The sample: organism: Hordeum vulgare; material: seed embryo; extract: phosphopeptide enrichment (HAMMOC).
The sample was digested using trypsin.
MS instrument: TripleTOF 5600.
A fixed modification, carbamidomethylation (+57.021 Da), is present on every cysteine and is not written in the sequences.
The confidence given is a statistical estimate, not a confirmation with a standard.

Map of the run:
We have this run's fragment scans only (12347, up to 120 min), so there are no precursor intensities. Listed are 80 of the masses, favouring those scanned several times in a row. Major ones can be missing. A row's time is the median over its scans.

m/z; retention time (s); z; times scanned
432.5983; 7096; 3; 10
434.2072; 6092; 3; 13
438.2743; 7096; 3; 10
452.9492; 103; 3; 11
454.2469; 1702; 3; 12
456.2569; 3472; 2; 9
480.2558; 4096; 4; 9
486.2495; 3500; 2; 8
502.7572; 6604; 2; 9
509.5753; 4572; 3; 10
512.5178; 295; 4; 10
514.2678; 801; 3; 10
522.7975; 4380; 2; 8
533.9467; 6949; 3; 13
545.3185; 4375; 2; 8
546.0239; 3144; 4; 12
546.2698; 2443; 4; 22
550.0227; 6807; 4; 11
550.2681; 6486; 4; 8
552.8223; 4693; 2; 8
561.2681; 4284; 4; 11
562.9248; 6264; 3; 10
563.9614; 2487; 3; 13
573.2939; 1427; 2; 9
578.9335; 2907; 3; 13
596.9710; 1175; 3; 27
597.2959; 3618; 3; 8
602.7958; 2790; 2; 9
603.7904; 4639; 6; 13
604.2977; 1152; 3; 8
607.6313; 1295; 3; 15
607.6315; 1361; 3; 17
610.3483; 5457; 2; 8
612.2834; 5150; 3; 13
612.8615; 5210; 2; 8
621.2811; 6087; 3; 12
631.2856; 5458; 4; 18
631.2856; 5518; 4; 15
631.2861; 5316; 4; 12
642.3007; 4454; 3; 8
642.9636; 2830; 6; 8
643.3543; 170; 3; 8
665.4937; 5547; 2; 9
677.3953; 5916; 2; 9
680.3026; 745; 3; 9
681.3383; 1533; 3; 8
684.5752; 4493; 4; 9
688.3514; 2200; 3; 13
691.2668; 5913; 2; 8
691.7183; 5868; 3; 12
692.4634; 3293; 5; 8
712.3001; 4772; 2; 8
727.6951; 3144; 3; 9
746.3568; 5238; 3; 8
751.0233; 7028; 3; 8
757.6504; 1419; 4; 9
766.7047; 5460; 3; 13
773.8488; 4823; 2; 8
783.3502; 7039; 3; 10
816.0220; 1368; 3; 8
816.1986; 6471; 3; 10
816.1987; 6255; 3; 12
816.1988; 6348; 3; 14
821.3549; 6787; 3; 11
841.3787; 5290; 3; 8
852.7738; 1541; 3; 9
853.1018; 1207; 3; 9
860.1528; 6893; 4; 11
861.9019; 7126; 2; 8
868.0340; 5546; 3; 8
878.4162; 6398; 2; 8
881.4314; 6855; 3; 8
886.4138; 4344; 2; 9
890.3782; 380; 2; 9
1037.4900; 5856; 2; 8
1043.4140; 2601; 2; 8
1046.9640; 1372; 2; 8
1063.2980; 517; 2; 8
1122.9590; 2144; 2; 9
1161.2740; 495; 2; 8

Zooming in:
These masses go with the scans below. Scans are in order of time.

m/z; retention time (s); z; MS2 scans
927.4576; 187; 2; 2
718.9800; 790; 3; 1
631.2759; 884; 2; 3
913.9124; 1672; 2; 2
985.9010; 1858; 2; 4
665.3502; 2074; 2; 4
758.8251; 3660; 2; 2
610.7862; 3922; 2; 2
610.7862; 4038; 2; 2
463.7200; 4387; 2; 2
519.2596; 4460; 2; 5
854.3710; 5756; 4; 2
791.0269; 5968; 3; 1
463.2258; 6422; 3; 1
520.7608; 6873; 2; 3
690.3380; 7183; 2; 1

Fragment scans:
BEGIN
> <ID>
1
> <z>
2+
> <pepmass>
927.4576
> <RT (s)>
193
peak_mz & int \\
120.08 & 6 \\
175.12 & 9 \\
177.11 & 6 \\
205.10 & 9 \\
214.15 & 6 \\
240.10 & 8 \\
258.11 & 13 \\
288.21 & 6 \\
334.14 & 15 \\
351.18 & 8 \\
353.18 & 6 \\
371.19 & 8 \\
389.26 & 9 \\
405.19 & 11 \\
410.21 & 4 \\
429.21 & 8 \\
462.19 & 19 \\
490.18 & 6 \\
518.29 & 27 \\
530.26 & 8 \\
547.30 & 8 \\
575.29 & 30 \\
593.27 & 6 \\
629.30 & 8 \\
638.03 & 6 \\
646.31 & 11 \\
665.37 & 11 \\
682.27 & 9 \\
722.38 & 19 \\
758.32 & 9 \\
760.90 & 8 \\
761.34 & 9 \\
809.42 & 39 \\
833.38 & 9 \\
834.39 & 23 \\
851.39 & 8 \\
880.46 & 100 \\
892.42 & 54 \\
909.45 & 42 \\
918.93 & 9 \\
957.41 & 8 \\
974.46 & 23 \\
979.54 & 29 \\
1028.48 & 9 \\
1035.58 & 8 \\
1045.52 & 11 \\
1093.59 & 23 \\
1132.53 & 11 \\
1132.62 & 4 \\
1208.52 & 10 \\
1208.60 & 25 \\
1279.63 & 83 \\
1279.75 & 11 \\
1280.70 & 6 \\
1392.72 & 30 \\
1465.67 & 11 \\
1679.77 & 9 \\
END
Ions assigned: y1 +R (175.12); y4 +ETI (518.29); y5 +F (665.37); y6 +G (722.38); y7 +S (809.42); y8 +A (880.46); y11 +DNV (1208.60); y12 +A (1279.63); y13 +I (1392.72); y14^2 +Q (760.90); b2 +GF (205.10); b3 +E (334.14); b4 +Q (462.19); b5 +I (575.29); b6 +A (646.31); b7 +D (761.34); b9 +NV (974.46); b11 +AS (1132.53); b14 +GFE (1465.67); b16 +TI (1679.77); b6-17 (629.30); b10-17 (1028.48); prec-17^2 (918.93); imm F (120.08)
Possible peptides:
1. GFEQIADNVASGFETIR: high

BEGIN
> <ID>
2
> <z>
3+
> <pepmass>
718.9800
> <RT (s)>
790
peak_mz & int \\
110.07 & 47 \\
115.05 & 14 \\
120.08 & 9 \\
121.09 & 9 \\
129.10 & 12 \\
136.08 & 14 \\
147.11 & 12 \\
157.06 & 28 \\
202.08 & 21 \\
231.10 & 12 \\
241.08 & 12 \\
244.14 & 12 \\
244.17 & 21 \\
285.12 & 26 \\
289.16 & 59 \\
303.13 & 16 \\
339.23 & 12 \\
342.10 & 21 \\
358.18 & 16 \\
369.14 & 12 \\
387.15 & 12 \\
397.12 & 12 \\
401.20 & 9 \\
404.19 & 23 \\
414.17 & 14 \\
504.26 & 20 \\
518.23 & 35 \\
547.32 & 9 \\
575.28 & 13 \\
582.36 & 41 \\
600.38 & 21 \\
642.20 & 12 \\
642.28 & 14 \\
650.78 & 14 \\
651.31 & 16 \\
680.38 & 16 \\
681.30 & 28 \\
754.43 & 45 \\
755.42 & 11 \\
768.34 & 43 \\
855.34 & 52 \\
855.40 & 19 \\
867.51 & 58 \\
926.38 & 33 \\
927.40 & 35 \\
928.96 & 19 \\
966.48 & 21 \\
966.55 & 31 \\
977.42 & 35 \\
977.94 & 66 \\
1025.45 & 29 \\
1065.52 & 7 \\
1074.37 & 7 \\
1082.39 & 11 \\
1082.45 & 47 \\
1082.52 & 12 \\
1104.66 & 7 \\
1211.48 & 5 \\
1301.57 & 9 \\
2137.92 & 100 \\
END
Ions assigned: y3 +GGR (289.16); y4 +N[Deamidated] (404.19); y5 +N (518.23); y6 +Y (681.30); y7 +S (768.34); y9 +AS (926.38); b2 +RS (244.14); b4 +PY (504.26); b5 +A (575.28); b9 (1025.45); b10 +G (1082.45); b12^2 +FA (650.78); y4-17 (387.15); b12-17^2 (642.28); imm F (120.08); imm Y (136.08)
Possible peptides:
1. RSPYADGYDGFASSYNN[Deamidated]GGR: medium

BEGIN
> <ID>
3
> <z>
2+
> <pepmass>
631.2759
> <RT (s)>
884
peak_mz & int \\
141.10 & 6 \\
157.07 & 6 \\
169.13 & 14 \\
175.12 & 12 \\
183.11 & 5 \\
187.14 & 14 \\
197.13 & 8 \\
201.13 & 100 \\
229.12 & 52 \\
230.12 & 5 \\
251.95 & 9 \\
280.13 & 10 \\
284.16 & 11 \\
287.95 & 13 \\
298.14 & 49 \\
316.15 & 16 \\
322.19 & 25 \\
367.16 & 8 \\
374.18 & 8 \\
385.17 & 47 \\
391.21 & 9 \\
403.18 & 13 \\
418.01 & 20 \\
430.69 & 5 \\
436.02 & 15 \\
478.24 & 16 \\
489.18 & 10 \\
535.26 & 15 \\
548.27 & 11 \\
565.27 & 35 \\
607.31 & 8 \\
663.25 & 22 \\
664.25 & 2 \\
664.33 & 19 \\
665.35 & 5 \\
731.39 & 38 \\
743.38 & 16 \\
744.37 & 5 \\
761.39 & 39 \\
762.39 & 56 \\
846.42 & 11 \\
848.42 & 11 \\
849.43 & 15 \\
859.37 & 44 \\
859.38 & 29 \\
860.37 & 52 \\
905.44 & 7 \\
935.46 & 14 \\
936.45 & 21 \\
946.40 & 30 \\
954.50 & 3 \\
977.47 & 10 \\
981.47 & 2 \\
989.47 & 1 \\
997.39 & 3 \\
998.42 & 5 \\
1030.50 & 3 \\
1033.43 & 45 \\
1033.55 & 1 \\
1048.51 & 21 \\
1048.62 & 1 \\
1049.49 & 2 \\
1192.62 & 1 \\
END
Ions assigned: y1 +R (175.12); y2 +F (322.19); y3 +S[Phospho] (489.18); y5 +SS (663.25); y7 +PV (859.37); y8 +S (946.40); y9 +S (1033.43); b2 +DL (229.12); b3 +S (316.15); b4 +S (403.18); y3-98 (391.21); y4-98 (478.24); y5-98 (565.27); y6-98 (664.33); y7-98 (761.39); y8-98 (848.42); y9-98 (935.46); b3-18 (298.14); b4-18 (385.17); b10-98 (989.47); a2 (201.13); internal PV-28 (169.13); internal PV (197.13); internal SPV (284.16)
Possible peptides:
1. DLSSPVSSS[Phospho]FR: fairly high

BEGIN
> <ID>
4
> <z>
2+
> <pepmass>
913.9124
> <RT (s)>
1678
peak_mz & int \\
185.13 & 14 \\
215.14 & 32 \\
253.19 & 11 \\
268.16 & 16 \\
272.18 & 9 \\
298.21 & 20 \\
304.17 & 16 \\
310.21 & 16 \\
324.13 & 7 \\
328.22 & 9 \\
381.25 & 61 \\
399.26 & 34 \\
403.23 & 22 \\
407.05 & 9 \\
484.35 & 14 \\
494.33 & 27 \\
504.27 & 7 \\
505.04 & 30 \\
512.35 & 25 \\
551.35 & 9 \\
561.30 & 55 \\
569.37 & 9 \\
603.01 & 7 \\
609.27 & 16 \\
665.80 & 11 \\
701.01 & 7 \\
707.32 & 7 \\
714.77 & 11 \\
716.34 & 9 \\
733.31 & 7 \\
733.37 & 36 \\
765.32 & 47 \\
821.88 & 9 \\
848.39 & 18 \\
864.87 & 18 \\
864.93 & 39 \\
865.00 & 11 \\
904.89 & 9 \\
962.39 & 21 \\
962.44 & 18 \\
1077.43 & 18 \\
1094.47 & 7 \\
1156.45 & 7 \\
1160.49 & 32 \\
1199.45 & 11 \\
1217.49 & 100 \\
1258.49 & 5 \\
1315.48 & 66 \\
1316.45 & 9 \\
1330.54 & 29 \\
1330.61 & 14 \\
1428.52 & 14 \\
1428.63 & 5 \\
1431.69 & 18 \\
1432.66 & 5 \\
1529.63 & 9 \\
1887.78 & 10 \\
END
Ions assigned: y3 +VER (403.23); y4 +T (504.27); y5 +G (561.30); y8 +DGD (848.39); y10 +DN (1077.43); y12 +GT[Phospho] (1315.48); y13^2 +I (714.77); y14 +T (1529.63); y14^2 (765.32); b2 +LA (185.13); b3 +I (298.21); b4 +T (399.26); b5 +I (512.35); b6 +G (569.37); b10 (1094.47); y11-98 (1160.49); y12-98 (1217.49); y13-98 (1330.61); y13-98^2 (665.80); b4-18 (381.25); b5-18 (494.33); b6-18 (551.35); b9-17 (962.44); a5 (484.35); prec-98^2 (864.93); prec-18^2 (904.89); internal IT (215.14); internal ITI-18 (310.21); internal ITI (328.22)
Possible peptides:
1. LAITIGT[Phospho]DNDGDGTVER: high

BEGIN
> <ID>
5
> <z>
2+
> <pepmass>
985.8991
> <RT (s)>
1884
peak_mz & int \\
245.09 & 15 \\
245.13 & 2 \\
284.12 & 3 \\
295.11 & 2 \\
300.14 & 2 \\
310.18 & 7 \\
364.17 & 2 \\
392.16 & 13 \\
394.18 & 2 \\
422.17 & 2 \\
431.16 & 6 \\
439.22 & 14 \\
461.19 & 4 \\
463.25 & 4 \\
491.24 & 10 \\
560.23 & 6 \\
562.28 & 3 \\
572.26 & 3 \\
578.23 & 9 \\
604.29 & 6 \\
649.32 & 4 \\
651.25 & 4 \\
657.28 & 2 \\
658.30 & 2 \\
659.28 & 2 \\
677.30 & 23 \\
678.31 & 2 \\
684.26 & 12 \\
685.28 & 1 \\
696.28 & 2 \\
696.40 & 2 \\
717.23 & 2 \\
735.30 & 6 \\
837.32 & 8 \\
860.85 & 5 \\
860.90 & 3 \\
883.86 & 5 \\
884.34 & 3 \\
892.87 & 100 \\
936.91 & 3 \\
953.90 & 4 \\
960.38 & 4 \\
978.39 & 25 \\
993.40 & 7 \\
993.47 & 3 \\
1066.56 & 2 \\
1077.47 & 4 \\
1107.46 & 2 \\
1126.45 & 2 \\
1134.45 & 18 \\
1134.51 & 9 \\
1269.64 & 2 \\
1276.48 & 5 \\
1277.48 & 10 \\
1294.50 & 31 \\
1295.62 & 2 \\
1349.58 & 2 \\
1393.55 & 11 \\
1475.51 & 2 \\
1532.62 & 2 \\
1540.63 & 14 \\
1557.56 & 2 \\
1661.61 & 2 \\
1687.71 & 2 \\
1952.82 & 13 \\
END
Ions assigned: y4 (491.24); y6 +EG (677.30); y7 +C (837.32); b9 (1134.45); y6-18 (659.28); prec-98^2 (936.91)
Possible peptides:
1. T[Phospho]FSNS[Phospho]VPLKCEGGVCR: low
2. T[Phospho]FS[Phospho]NSVPLKCEGGVCR: very low

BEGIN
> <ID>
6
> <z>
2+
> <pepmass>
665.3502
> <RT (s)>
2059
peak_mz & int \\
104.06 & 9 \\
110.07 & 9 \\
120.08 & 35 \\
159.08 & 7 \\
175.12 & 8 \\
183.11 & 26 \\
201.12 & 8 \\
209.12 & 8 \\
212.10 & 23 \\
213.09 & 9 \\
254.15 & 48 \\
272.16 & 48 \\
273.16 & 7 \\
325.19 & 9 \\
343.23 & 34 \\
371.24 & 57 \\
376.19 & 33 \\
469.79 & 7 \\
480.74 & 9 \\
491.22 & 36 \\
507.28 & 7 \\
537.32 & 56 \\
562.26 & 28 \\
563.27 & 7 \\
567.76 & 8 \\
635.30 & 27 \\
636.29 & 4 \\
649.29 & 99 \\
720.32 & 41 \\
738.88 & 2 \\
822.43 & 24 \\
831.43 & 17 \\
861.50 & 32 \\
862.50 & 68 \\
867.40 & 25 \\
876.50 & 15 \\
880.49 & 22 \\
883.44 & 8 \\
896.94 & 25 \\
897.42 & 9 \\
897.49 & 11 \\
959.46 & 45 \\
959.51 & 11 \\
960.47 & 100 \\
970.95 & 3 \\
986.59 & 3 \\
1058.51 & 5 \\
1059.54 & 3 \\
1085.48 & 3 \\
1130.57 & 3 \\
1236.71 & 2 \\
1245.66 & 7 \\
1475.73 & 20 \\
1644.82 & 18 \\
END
Ions assigned: y1 +R (175.12); y5 (635.30); b2 +IS (201.12); b3 +A (272.16); b4 +V (371.24); b9 (959.46); y5-98 (537.32); b2-18 (183.11); b3-18 (254.15); b9-98 (861.50); internal PNI (325.19)
Possible peptides:
1. ISAVPNIPS[Phospho]PVR: high

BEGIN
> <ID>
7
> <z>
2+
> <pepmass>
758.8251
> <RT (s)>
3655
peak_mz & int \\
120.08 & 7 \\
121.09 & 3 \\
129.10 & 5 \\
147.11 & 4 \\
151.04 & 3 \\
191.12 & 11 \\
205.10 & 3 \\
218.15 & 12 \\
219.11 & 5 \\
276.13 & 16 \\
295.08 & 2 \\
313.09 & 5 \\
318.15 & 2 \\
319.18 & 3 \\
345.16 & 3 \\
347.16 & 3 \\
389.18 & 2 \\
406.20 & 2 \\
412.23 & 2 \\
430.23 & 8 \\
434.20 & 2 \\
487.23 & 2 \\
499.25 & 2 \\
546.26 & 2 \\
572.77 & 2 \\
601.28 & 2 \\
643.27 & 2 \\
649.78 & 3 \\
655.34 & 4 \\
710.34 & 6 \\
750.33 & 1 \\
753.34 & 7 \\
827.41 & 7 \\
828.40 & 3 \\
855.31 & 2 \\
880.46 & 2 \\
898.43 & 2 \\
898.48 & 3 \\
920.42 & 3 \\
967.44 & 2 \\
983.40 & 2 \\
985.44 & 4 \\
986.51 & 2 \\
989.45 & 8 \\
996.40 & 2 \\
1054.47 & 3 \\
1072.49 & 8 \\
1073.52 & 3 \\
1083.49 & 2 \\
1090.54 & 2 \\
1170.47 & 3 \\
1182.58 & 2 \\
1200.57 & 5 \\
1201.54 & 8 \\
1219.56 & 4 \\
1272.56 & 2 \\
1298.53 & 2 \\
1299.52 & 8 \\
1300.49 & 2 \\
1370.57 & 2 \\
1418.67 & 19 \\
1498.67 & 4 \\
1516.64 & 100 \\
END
Ions assigned: y1 +K (147.11); y2 +A (218.15); y4 +PD (430.23); y6 +RS[Phospho] (753.34); y9 +AGD (996.40); y11 +SS (1170.47); y13 +GA (1298.53); y13^2 (649.78); b2 +AF (219.11); b3 +G (276.13); b5 +AS (434.20); b10 (920.42); b13 +S[Phospho]PD (1299.52); y1-18 (129.10); y4-18 (412.23); y5-98 (499.25); y6-98 (655.34); y8-98 (827.41); y9-98 (898.43); y11-98 (1072.49); y13-98 (1200.57); b11-98 (989.45); b13-98 (1201.54); b14-98 (1272.56); a2 (191.12); a5 (406.20); prec (1516.64); imm F (120.08)
Possible peptides:
1. AFGASSAGDRS[Phospho]PDAK: high

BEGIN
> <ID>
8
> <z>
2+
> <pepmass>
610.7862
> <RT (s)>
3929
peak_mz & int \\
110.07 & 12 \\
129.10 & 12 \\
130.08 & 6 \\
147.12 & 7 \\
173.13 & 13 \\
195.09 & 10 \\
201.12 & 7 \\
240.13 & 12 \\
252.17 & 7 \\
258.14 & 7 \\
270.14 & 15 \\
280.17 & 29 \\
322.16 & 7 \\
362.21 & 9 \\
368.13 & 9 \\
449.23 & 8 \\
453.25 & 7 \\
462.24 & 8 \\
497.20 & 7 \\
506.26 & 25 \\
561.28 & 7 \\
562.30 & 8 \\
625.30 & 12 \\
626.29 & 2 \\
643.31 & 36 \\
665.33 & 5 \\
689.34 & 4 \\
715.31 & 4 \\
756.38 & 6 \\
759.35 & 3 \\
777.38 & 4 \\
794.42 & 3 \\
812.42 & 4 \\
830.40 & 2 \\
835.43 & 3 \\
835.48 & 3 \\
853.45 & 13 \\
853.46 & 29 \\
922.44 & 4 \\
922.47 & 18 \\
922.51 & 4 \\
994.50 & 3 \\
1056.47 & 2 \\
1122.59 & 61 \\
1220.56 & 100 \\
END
Ions assigned: y1 +K (147.12); y5 (506.26); y6 +H (643.31); y6^2 (322.16); y8 +PL (853.45); b2 +SL (201.12); b3 +S[Phospho] (368.13); b6 +PLH (715.31); y1-18 (129.10); y2-17 (258.14); y6-18 (625.30); y6-17 (626.29); y8-18 (835.43); y9-98 (922.47); b3-98 (270.14); b10-18 (1056.47); a2 (173.13); prec (1220.56); imm H (110.07)
Possible peptides:
1. SLS[Phospho]PLHGSSQK: high

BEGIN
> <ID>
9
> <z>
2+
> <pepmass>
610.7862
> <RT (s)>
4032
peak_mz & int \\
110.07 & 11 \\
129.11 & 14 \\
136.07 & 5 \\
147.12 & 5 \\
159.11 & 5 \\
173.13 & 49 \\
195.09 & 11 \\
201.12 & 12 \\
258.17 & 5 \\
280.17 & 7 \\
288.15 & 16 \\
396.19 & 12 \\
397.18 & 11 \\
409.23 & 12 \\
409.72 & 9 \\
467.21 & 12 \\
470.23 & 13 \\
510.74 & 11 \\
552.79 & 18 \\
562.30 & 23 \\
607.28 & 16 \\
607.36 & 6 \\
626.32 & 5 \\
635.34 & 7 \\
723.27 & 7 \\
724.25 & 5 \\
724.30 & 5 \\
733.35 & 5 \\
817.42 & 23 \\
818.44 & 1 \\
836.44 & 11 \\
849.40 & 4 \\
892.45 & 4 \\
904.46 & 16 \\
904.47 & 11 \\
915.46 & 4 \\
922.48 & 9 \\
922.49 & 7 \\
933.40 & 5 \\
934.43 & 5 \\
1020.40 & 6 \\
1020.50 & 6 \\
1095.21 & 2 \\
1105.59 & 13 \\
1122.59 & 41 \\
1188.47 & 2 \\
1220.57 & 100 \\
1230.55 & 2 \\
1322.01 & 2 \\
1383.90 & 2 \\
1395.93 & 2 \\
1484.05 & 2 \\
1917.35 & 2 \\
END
Ions assigned: y6 (723.27); y8 +PL (933.40); y8^2 (467.21); y9^2 +S (510.74); b2 +SL (201.12); b3 +S (288.15); b6 +PLH (635.34); y9-98 (922.48); a2 (173.13); imm H (110.07)
Possible peptides:
1. SLSPLHGSS[Phospho]QK: low
2. SLSPLHGS[Phospho]SQK: very low

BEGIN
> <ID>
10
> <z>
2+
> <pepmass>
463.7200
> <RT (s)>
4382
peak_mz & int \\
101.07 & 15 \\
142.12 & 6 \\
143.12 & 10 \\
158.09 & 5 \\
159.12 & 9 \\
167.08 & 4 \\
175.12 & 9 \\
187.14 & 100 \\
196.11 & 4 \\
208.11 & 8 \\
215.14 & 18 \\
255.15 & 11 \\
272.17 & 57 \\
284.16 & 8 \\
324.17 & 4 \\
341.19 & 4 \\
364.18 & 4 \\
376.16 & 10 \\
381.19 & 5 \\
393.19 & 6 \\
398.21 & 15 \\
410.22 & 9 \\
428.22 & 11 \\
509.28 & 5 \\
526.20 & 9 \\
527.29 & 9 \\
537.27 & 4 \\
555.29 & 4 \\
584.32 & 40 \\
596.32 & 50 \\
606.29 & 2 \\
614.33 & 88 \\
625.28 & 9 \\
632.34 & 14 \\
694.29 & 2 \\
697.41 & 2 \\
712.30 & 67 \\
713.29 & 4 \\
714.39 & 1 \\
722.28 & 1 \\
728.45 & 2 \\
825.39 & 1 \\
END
Ions assigned: y1 +R (175.12); y2 +P (272.17); y4 +SS[Phospho] (526.20); y5 +V (625.28); y6 +S (712.30); y7 +L (825.39); b2 +TL (215.14); y1-17 (158.09); y2-17 (255.15); y3-98 (341.19); y4-98 (428.22); y5-98 (527.29); y6-98 (614.33); y6-18 (694.29); b3-18 (284.16); a2 (187.14)
Possible peptides:
1. TLSVSS[Phospho]PR: fairly high

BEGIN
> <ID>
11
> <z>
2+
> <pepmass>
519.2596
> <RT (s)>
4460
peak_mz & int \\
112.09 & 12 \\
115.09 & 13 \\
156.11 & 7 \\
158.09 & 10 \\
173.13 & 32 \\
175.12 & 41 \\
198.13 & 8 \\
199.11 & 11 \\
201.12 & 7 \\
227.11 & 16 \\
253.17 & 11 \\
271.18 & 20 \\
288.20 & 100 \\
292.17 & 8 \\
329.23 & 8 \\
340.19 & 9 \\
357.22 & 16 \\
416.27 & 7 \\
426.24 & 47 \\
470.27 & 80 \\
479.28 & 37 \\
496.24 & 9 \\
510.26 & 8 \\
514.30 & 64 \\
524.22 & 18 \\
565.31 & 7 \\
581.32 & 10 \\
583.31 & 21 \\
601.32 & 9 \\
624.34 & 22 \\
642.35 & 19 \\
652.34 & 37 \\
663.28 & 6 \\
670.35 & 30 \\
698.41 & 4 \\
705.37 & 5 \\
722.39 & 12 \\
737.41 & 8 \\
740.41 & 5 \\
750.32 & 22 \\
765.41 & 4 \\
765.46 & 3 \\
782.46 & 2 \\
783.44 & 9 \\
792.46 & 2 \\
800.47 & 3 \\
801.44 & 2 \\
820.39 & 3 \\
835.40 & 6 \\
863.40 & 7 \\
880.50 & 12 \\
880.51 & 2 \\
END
Ions assigned: y1 +R (175.12); y2 +I (288.20); y4 +PE (514.30); b2 +SL (201.12); b3 +R (357.22); b4 +S[Phospho] (524.22); b6 +PE (750.32); b7 +I (863.40); y1-17 (158.09); y2-17 (271.18); y5-98 (583.31); y5-18 (663.28); y5-98^2 (292.17); b4-98 (426.24); b6-98 (652.34); a2 (173.13); a3 (329.23); a7 (835.40); prec-98^2 (470.27); prec-18^2 (510.26); imm R-17 (112.09)
Possible peptides:
1. SLRS[Phospho]PEIR: high

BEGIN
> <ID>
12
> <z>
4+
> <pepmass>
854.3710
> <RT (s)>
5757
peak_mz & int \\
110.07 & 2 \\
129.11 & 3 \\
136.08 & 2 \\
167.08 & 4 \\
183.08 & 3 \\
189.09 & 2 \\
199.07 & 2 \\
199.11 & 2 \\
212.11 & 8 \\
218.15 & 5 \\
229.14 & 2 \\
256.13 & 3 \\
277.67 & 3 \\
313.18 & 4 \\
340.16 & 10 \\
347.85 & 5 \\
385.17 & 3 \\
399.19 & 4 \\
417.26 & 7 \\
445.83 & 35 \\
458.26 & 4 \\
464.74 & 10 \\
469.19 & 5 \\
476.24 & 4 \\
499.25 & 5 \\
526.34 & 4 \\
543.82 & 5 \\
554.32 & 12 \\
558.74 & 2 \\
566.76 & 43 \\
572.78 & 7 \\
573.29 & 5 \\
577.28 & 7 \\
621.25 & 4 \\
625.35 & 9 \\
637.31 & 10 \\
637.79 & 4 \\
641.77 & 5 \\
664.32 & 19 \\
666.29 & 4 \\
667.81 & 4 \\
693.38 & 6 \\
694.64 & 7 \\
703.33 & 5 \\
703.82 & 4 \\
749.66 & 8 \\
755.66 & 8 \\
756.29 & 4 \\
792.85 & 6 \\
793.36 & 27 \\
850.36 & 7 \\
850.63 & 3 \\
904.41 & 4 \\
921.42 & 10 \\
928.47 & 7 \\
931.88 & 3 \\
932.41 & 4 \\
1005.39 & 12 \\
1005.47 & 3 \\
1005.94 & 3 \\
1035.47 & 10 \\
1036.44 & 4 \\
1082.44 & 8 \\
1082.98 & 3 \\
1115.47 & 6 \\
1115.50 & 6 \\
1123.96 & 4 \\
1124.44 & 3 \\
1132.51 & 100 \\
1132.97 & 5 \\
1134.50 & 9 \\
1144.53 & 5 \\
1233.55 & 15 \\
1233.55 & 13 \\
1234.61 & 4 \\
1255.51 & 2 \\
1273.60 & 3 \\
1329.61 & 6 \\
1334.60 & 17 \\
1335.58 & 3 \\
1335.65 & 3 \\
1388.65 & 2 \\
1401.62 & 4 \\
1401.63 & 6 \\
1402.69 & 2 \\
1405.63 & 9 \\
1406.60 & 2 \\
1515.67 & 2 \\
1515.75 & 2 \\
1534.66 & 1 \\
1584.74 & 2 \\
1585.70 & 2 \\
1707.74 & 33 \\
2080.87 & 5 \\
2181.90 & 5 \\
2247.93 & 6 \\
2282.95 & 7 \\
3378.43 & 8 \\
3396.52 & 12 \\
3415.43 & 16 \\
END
Ions assigned: y2 +AK (218.15); y4 +EE (476.24); y5 +T (577.28); y6 +S (664.32); y7 +E (793.36); y8 +Q (921.42); y9 +N (1035.47); y10 +P (1132.51); y10^2 (566.76); y11 +T (1233.55); y12 +T (1334.60); y12^2 (667.81); y13 +A (1405.63); y13^2 (703.33); y14 +E (1534.66); b3 +RFL (417.26); b4 +H (554.32); b5 +A (625.35); b5^2 (313.18); b8 +STD (928.47); b8^2 (464.74); b10 +SE (1144.53); b10^2 (572.78); b11 +E (1273.60); b11^2 (637.31); b13 +GA (1401.63); b14 +N (1515.67); b19 (2080.87); b20 +T (2181.90); b21 +T (2282.95); y10-17 (1115.47); b9-18^2 (499.25); b15-98^2 (792.85); b17-18^2 (931.88); b20-18^2 (1082.44); b21-18^2 (1132.97); b30-98^2 (1585.70); internal PNQ (340.16); internal PTEA (399.19); imm H (110.07)
Possible peptides:
1. RFLHASTDSEEGANS[Phospho]PTEATTPNQESTEEAK: high

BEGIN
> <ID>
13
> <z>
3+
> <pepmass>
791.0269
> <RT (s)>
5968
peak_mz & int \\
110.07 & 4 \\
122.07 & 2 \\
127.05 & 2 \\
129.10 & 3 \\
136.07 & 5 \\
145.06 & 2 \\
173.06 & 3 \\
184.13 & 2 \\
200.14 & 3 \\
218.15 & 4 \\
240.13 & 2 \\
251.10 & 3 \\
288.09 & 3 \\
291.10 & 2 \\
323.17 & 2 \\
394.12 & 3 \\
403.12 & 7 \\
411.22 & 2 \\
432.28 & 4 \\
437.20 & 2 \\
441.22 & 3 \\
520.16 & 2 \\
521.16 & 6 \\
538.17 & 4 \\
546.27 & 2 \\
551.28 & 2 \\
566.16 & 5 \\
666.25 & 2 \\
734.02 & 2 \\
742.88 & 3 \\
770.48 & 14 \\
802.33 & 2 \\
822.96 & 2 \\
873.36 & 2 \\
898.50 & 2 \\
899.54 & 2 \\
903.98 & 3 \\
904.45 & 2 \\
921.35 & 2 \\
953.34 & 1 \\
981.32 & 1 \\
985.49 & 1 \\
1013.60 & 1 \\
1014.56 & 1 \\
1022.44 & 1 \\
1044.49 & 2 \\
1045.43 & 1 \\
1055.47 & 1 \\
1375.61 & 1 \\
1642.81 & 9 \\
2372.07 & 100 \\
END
Ions assigned: y2 +AK (218.15); y4 +TL (432.28); y8 (770.48); y17 (1642.81); b2 +GD (173.06); b3 +D (288.09); b4 +D (403.12); b5 +Y (566.16); y1-18 (129.10); y2-18 (200.14); a2 (145.06); imm H (110.07); imm Y (136.07)
Possible peptides:
1. GDDDYYGGHGQGHNQPAAVTLAK: fairly high

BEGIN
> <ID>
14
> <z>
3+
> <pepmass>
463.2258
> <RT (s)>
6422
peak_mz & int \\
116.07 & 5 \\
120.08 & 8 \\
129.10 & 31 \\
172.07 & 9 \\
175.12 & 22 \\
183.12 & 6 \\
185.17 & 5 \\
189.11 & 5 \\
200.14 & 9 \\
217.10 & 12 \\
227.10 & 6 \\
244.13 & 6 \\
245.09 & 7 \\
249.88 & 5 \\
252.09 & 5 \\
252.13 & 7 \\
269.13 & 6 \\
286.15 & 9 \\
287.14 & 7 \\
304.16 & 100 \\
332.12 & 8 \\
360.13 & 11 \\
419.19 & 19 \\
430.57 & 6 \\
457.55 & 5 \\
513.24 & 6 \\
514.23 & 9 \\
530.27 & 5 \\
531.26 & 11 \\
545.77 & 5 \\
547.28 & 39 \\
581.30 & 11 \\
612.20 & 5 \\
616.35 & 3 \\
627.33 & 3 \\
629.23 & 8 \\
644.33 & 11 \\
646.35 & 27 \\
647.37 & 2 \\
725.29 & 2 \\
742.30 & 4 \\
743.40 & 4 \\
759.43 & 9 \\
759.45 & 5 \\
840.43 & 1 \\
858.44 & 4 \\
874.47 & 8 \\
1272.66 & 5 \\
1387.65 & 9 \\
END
Ions assigned: y1 +R (175.12); y2 +E (304.16); y3 +D (419.19); y4 +K (547.28); y5 +V (646.35); y6 +L (759.43); y7 +D (874.47); b2 +KA (200.14); b5 +S[Phospho]FD (629.23); b6 +L (742.30); y2-18 (286.15); y4-17 (530.27); y9-98^2 (545.77); y10-98^2 (581.30); b2-17 (183.12); b5-98 (531.26); b5-17 (612.20); b6-98 (644.33); b6-17 (725.29); b7-98 (743.40); prec-98^3 (430.57); prec-17^3 (457.55); imm F (120.08)
Possible peptides:
1. KAS[Phospho]FDLVKDER: high

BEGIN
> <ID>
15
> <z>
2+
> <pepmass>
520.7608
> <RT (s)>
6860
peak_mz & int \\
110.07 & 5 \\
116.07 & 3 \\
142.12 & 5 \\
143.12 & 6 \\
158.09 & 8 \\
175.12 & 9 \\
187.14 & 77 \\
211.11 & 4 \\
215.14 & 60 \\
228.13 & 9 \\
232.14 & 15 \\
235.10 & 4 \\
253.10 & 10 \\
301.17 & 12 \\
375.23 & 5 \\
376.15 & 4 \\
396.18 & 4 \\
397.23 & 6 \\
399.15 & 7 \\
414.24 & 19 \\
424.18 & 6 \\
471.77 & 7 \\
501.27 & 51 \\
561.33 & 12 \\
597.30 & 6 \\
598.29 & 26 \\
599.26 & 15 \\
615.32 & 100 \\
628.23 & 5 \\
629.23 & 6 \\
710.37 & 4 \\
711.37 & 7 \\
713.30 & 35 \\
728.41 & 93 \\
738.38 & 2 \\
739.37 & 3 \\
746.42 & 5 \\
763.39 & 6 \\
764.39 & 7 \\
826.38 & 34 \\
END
Ions assigned: y1 +R (175.12); y2 +G (232.14); y5 +SIS[Phospho] (599.26); y6 +N (713.30); y7 +I (826.38); b2 +TL (215.14); y1-17 (158.09); y3-98 (301.17); y4-98 (414.24); y5-98 (501.27); y6-98 (615.32); y7-98 (728.41); a2 (187.14); prec-98^2 (471.77); internal IN (228.13)
Possible peptides:
1. TLINSIS[Phospho]GR: high

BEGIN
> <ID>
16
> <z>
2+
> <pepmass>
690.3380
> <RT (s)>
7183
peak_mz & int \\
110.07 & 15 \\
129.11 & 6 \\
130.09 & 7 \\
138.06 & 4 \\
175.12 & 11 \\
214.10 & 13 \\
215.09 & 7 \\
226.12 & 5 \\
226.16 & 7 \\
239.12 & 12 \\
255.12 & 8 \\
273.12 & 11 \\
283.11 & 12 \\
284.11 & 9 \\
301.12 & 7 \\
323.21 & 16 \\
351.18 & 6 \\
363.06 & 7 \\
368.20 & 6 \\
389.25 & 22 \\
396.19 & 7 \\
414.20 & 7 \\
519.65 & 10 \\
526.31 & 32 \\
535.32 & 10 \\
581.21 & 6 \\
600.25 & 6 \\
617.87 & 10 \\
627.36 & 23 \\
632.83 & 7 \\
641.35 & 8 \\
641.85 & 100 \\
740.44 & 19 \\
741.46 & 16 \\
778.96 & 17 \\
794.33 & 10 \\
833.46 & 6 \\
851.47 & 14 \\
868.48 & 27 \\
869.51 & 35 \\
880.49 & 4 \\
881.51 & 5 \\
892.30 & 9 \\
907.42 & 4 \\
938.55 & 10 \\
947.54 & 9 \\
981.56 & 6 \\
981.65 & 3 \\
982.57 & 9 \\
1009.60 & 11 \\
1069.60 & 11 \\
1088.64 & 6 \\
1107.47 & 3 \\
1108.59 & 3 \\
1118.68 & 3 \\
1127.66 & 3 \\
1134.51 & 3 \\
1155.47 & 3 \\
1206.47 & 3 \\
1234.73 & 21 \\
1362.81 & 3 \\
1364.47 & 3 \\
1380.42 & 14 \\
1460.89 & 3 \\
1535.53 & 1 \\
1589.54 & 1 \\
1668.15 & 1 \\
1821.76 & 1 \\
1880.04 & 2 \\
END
Ions assigned: y1 +R (175.12); y3 +TL (389.25); y4 +H (526.31); y5 +T (627.36); y6 +L (740.44); y8 +LQ (981.56); y7-17 (851.47); b5-98 (414.20); prec-98^2 (641.35); imm H (110.07)
Possible peptides:
1. S[Phospho]GSSLQLTHTLR: low
2. SGSS[Phospho]LQLTHTLR: very low
3. SGS[Phospho]SLQLTHTLR: very low

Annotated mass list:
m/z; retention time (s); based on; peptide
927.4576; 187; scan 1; GFEQIADNVASGFETIR
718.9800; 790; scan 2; RSPYADGYDGFASSYNN[Deamidated]GGR (uncertain)
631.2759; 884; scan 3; DLSSPVSSS[Phospho]FR
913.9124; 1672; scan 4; LAITIGT[Phospho]DNDGDGTVER
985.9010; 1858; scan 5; T[Phospho]FSNS[Phospho]VPLKCEGGVCR (only a guess)
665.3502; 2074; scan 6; ISAVPNIPS[Phospho]PVR
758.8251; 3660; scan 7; AFGASSAGDRS[Phospho]PDAK
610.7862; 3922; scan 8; SLS[Phospho]PLHGSSQK
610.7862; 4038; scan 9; SLSPLHGSS[Phospho]QK (site uncertain)
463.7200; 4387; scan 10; TLSVSS[Phospho]PR
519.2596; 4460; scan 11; SLRS[Phospho]PEIR
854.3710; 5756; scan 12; RFLHASTDSEEGANS[Phospho]PTEATTPNQESTEEAK
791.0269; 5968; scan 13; GDDDYYGGHGQGHNQPAAVTLAK
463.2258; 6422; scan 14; KAS[Phospho]FDLVKDER
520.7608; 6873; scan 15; TLINSIS[Phospho]GR
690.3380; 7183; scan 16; S[Phospho]GSSLQLTHTLR (site uncertain)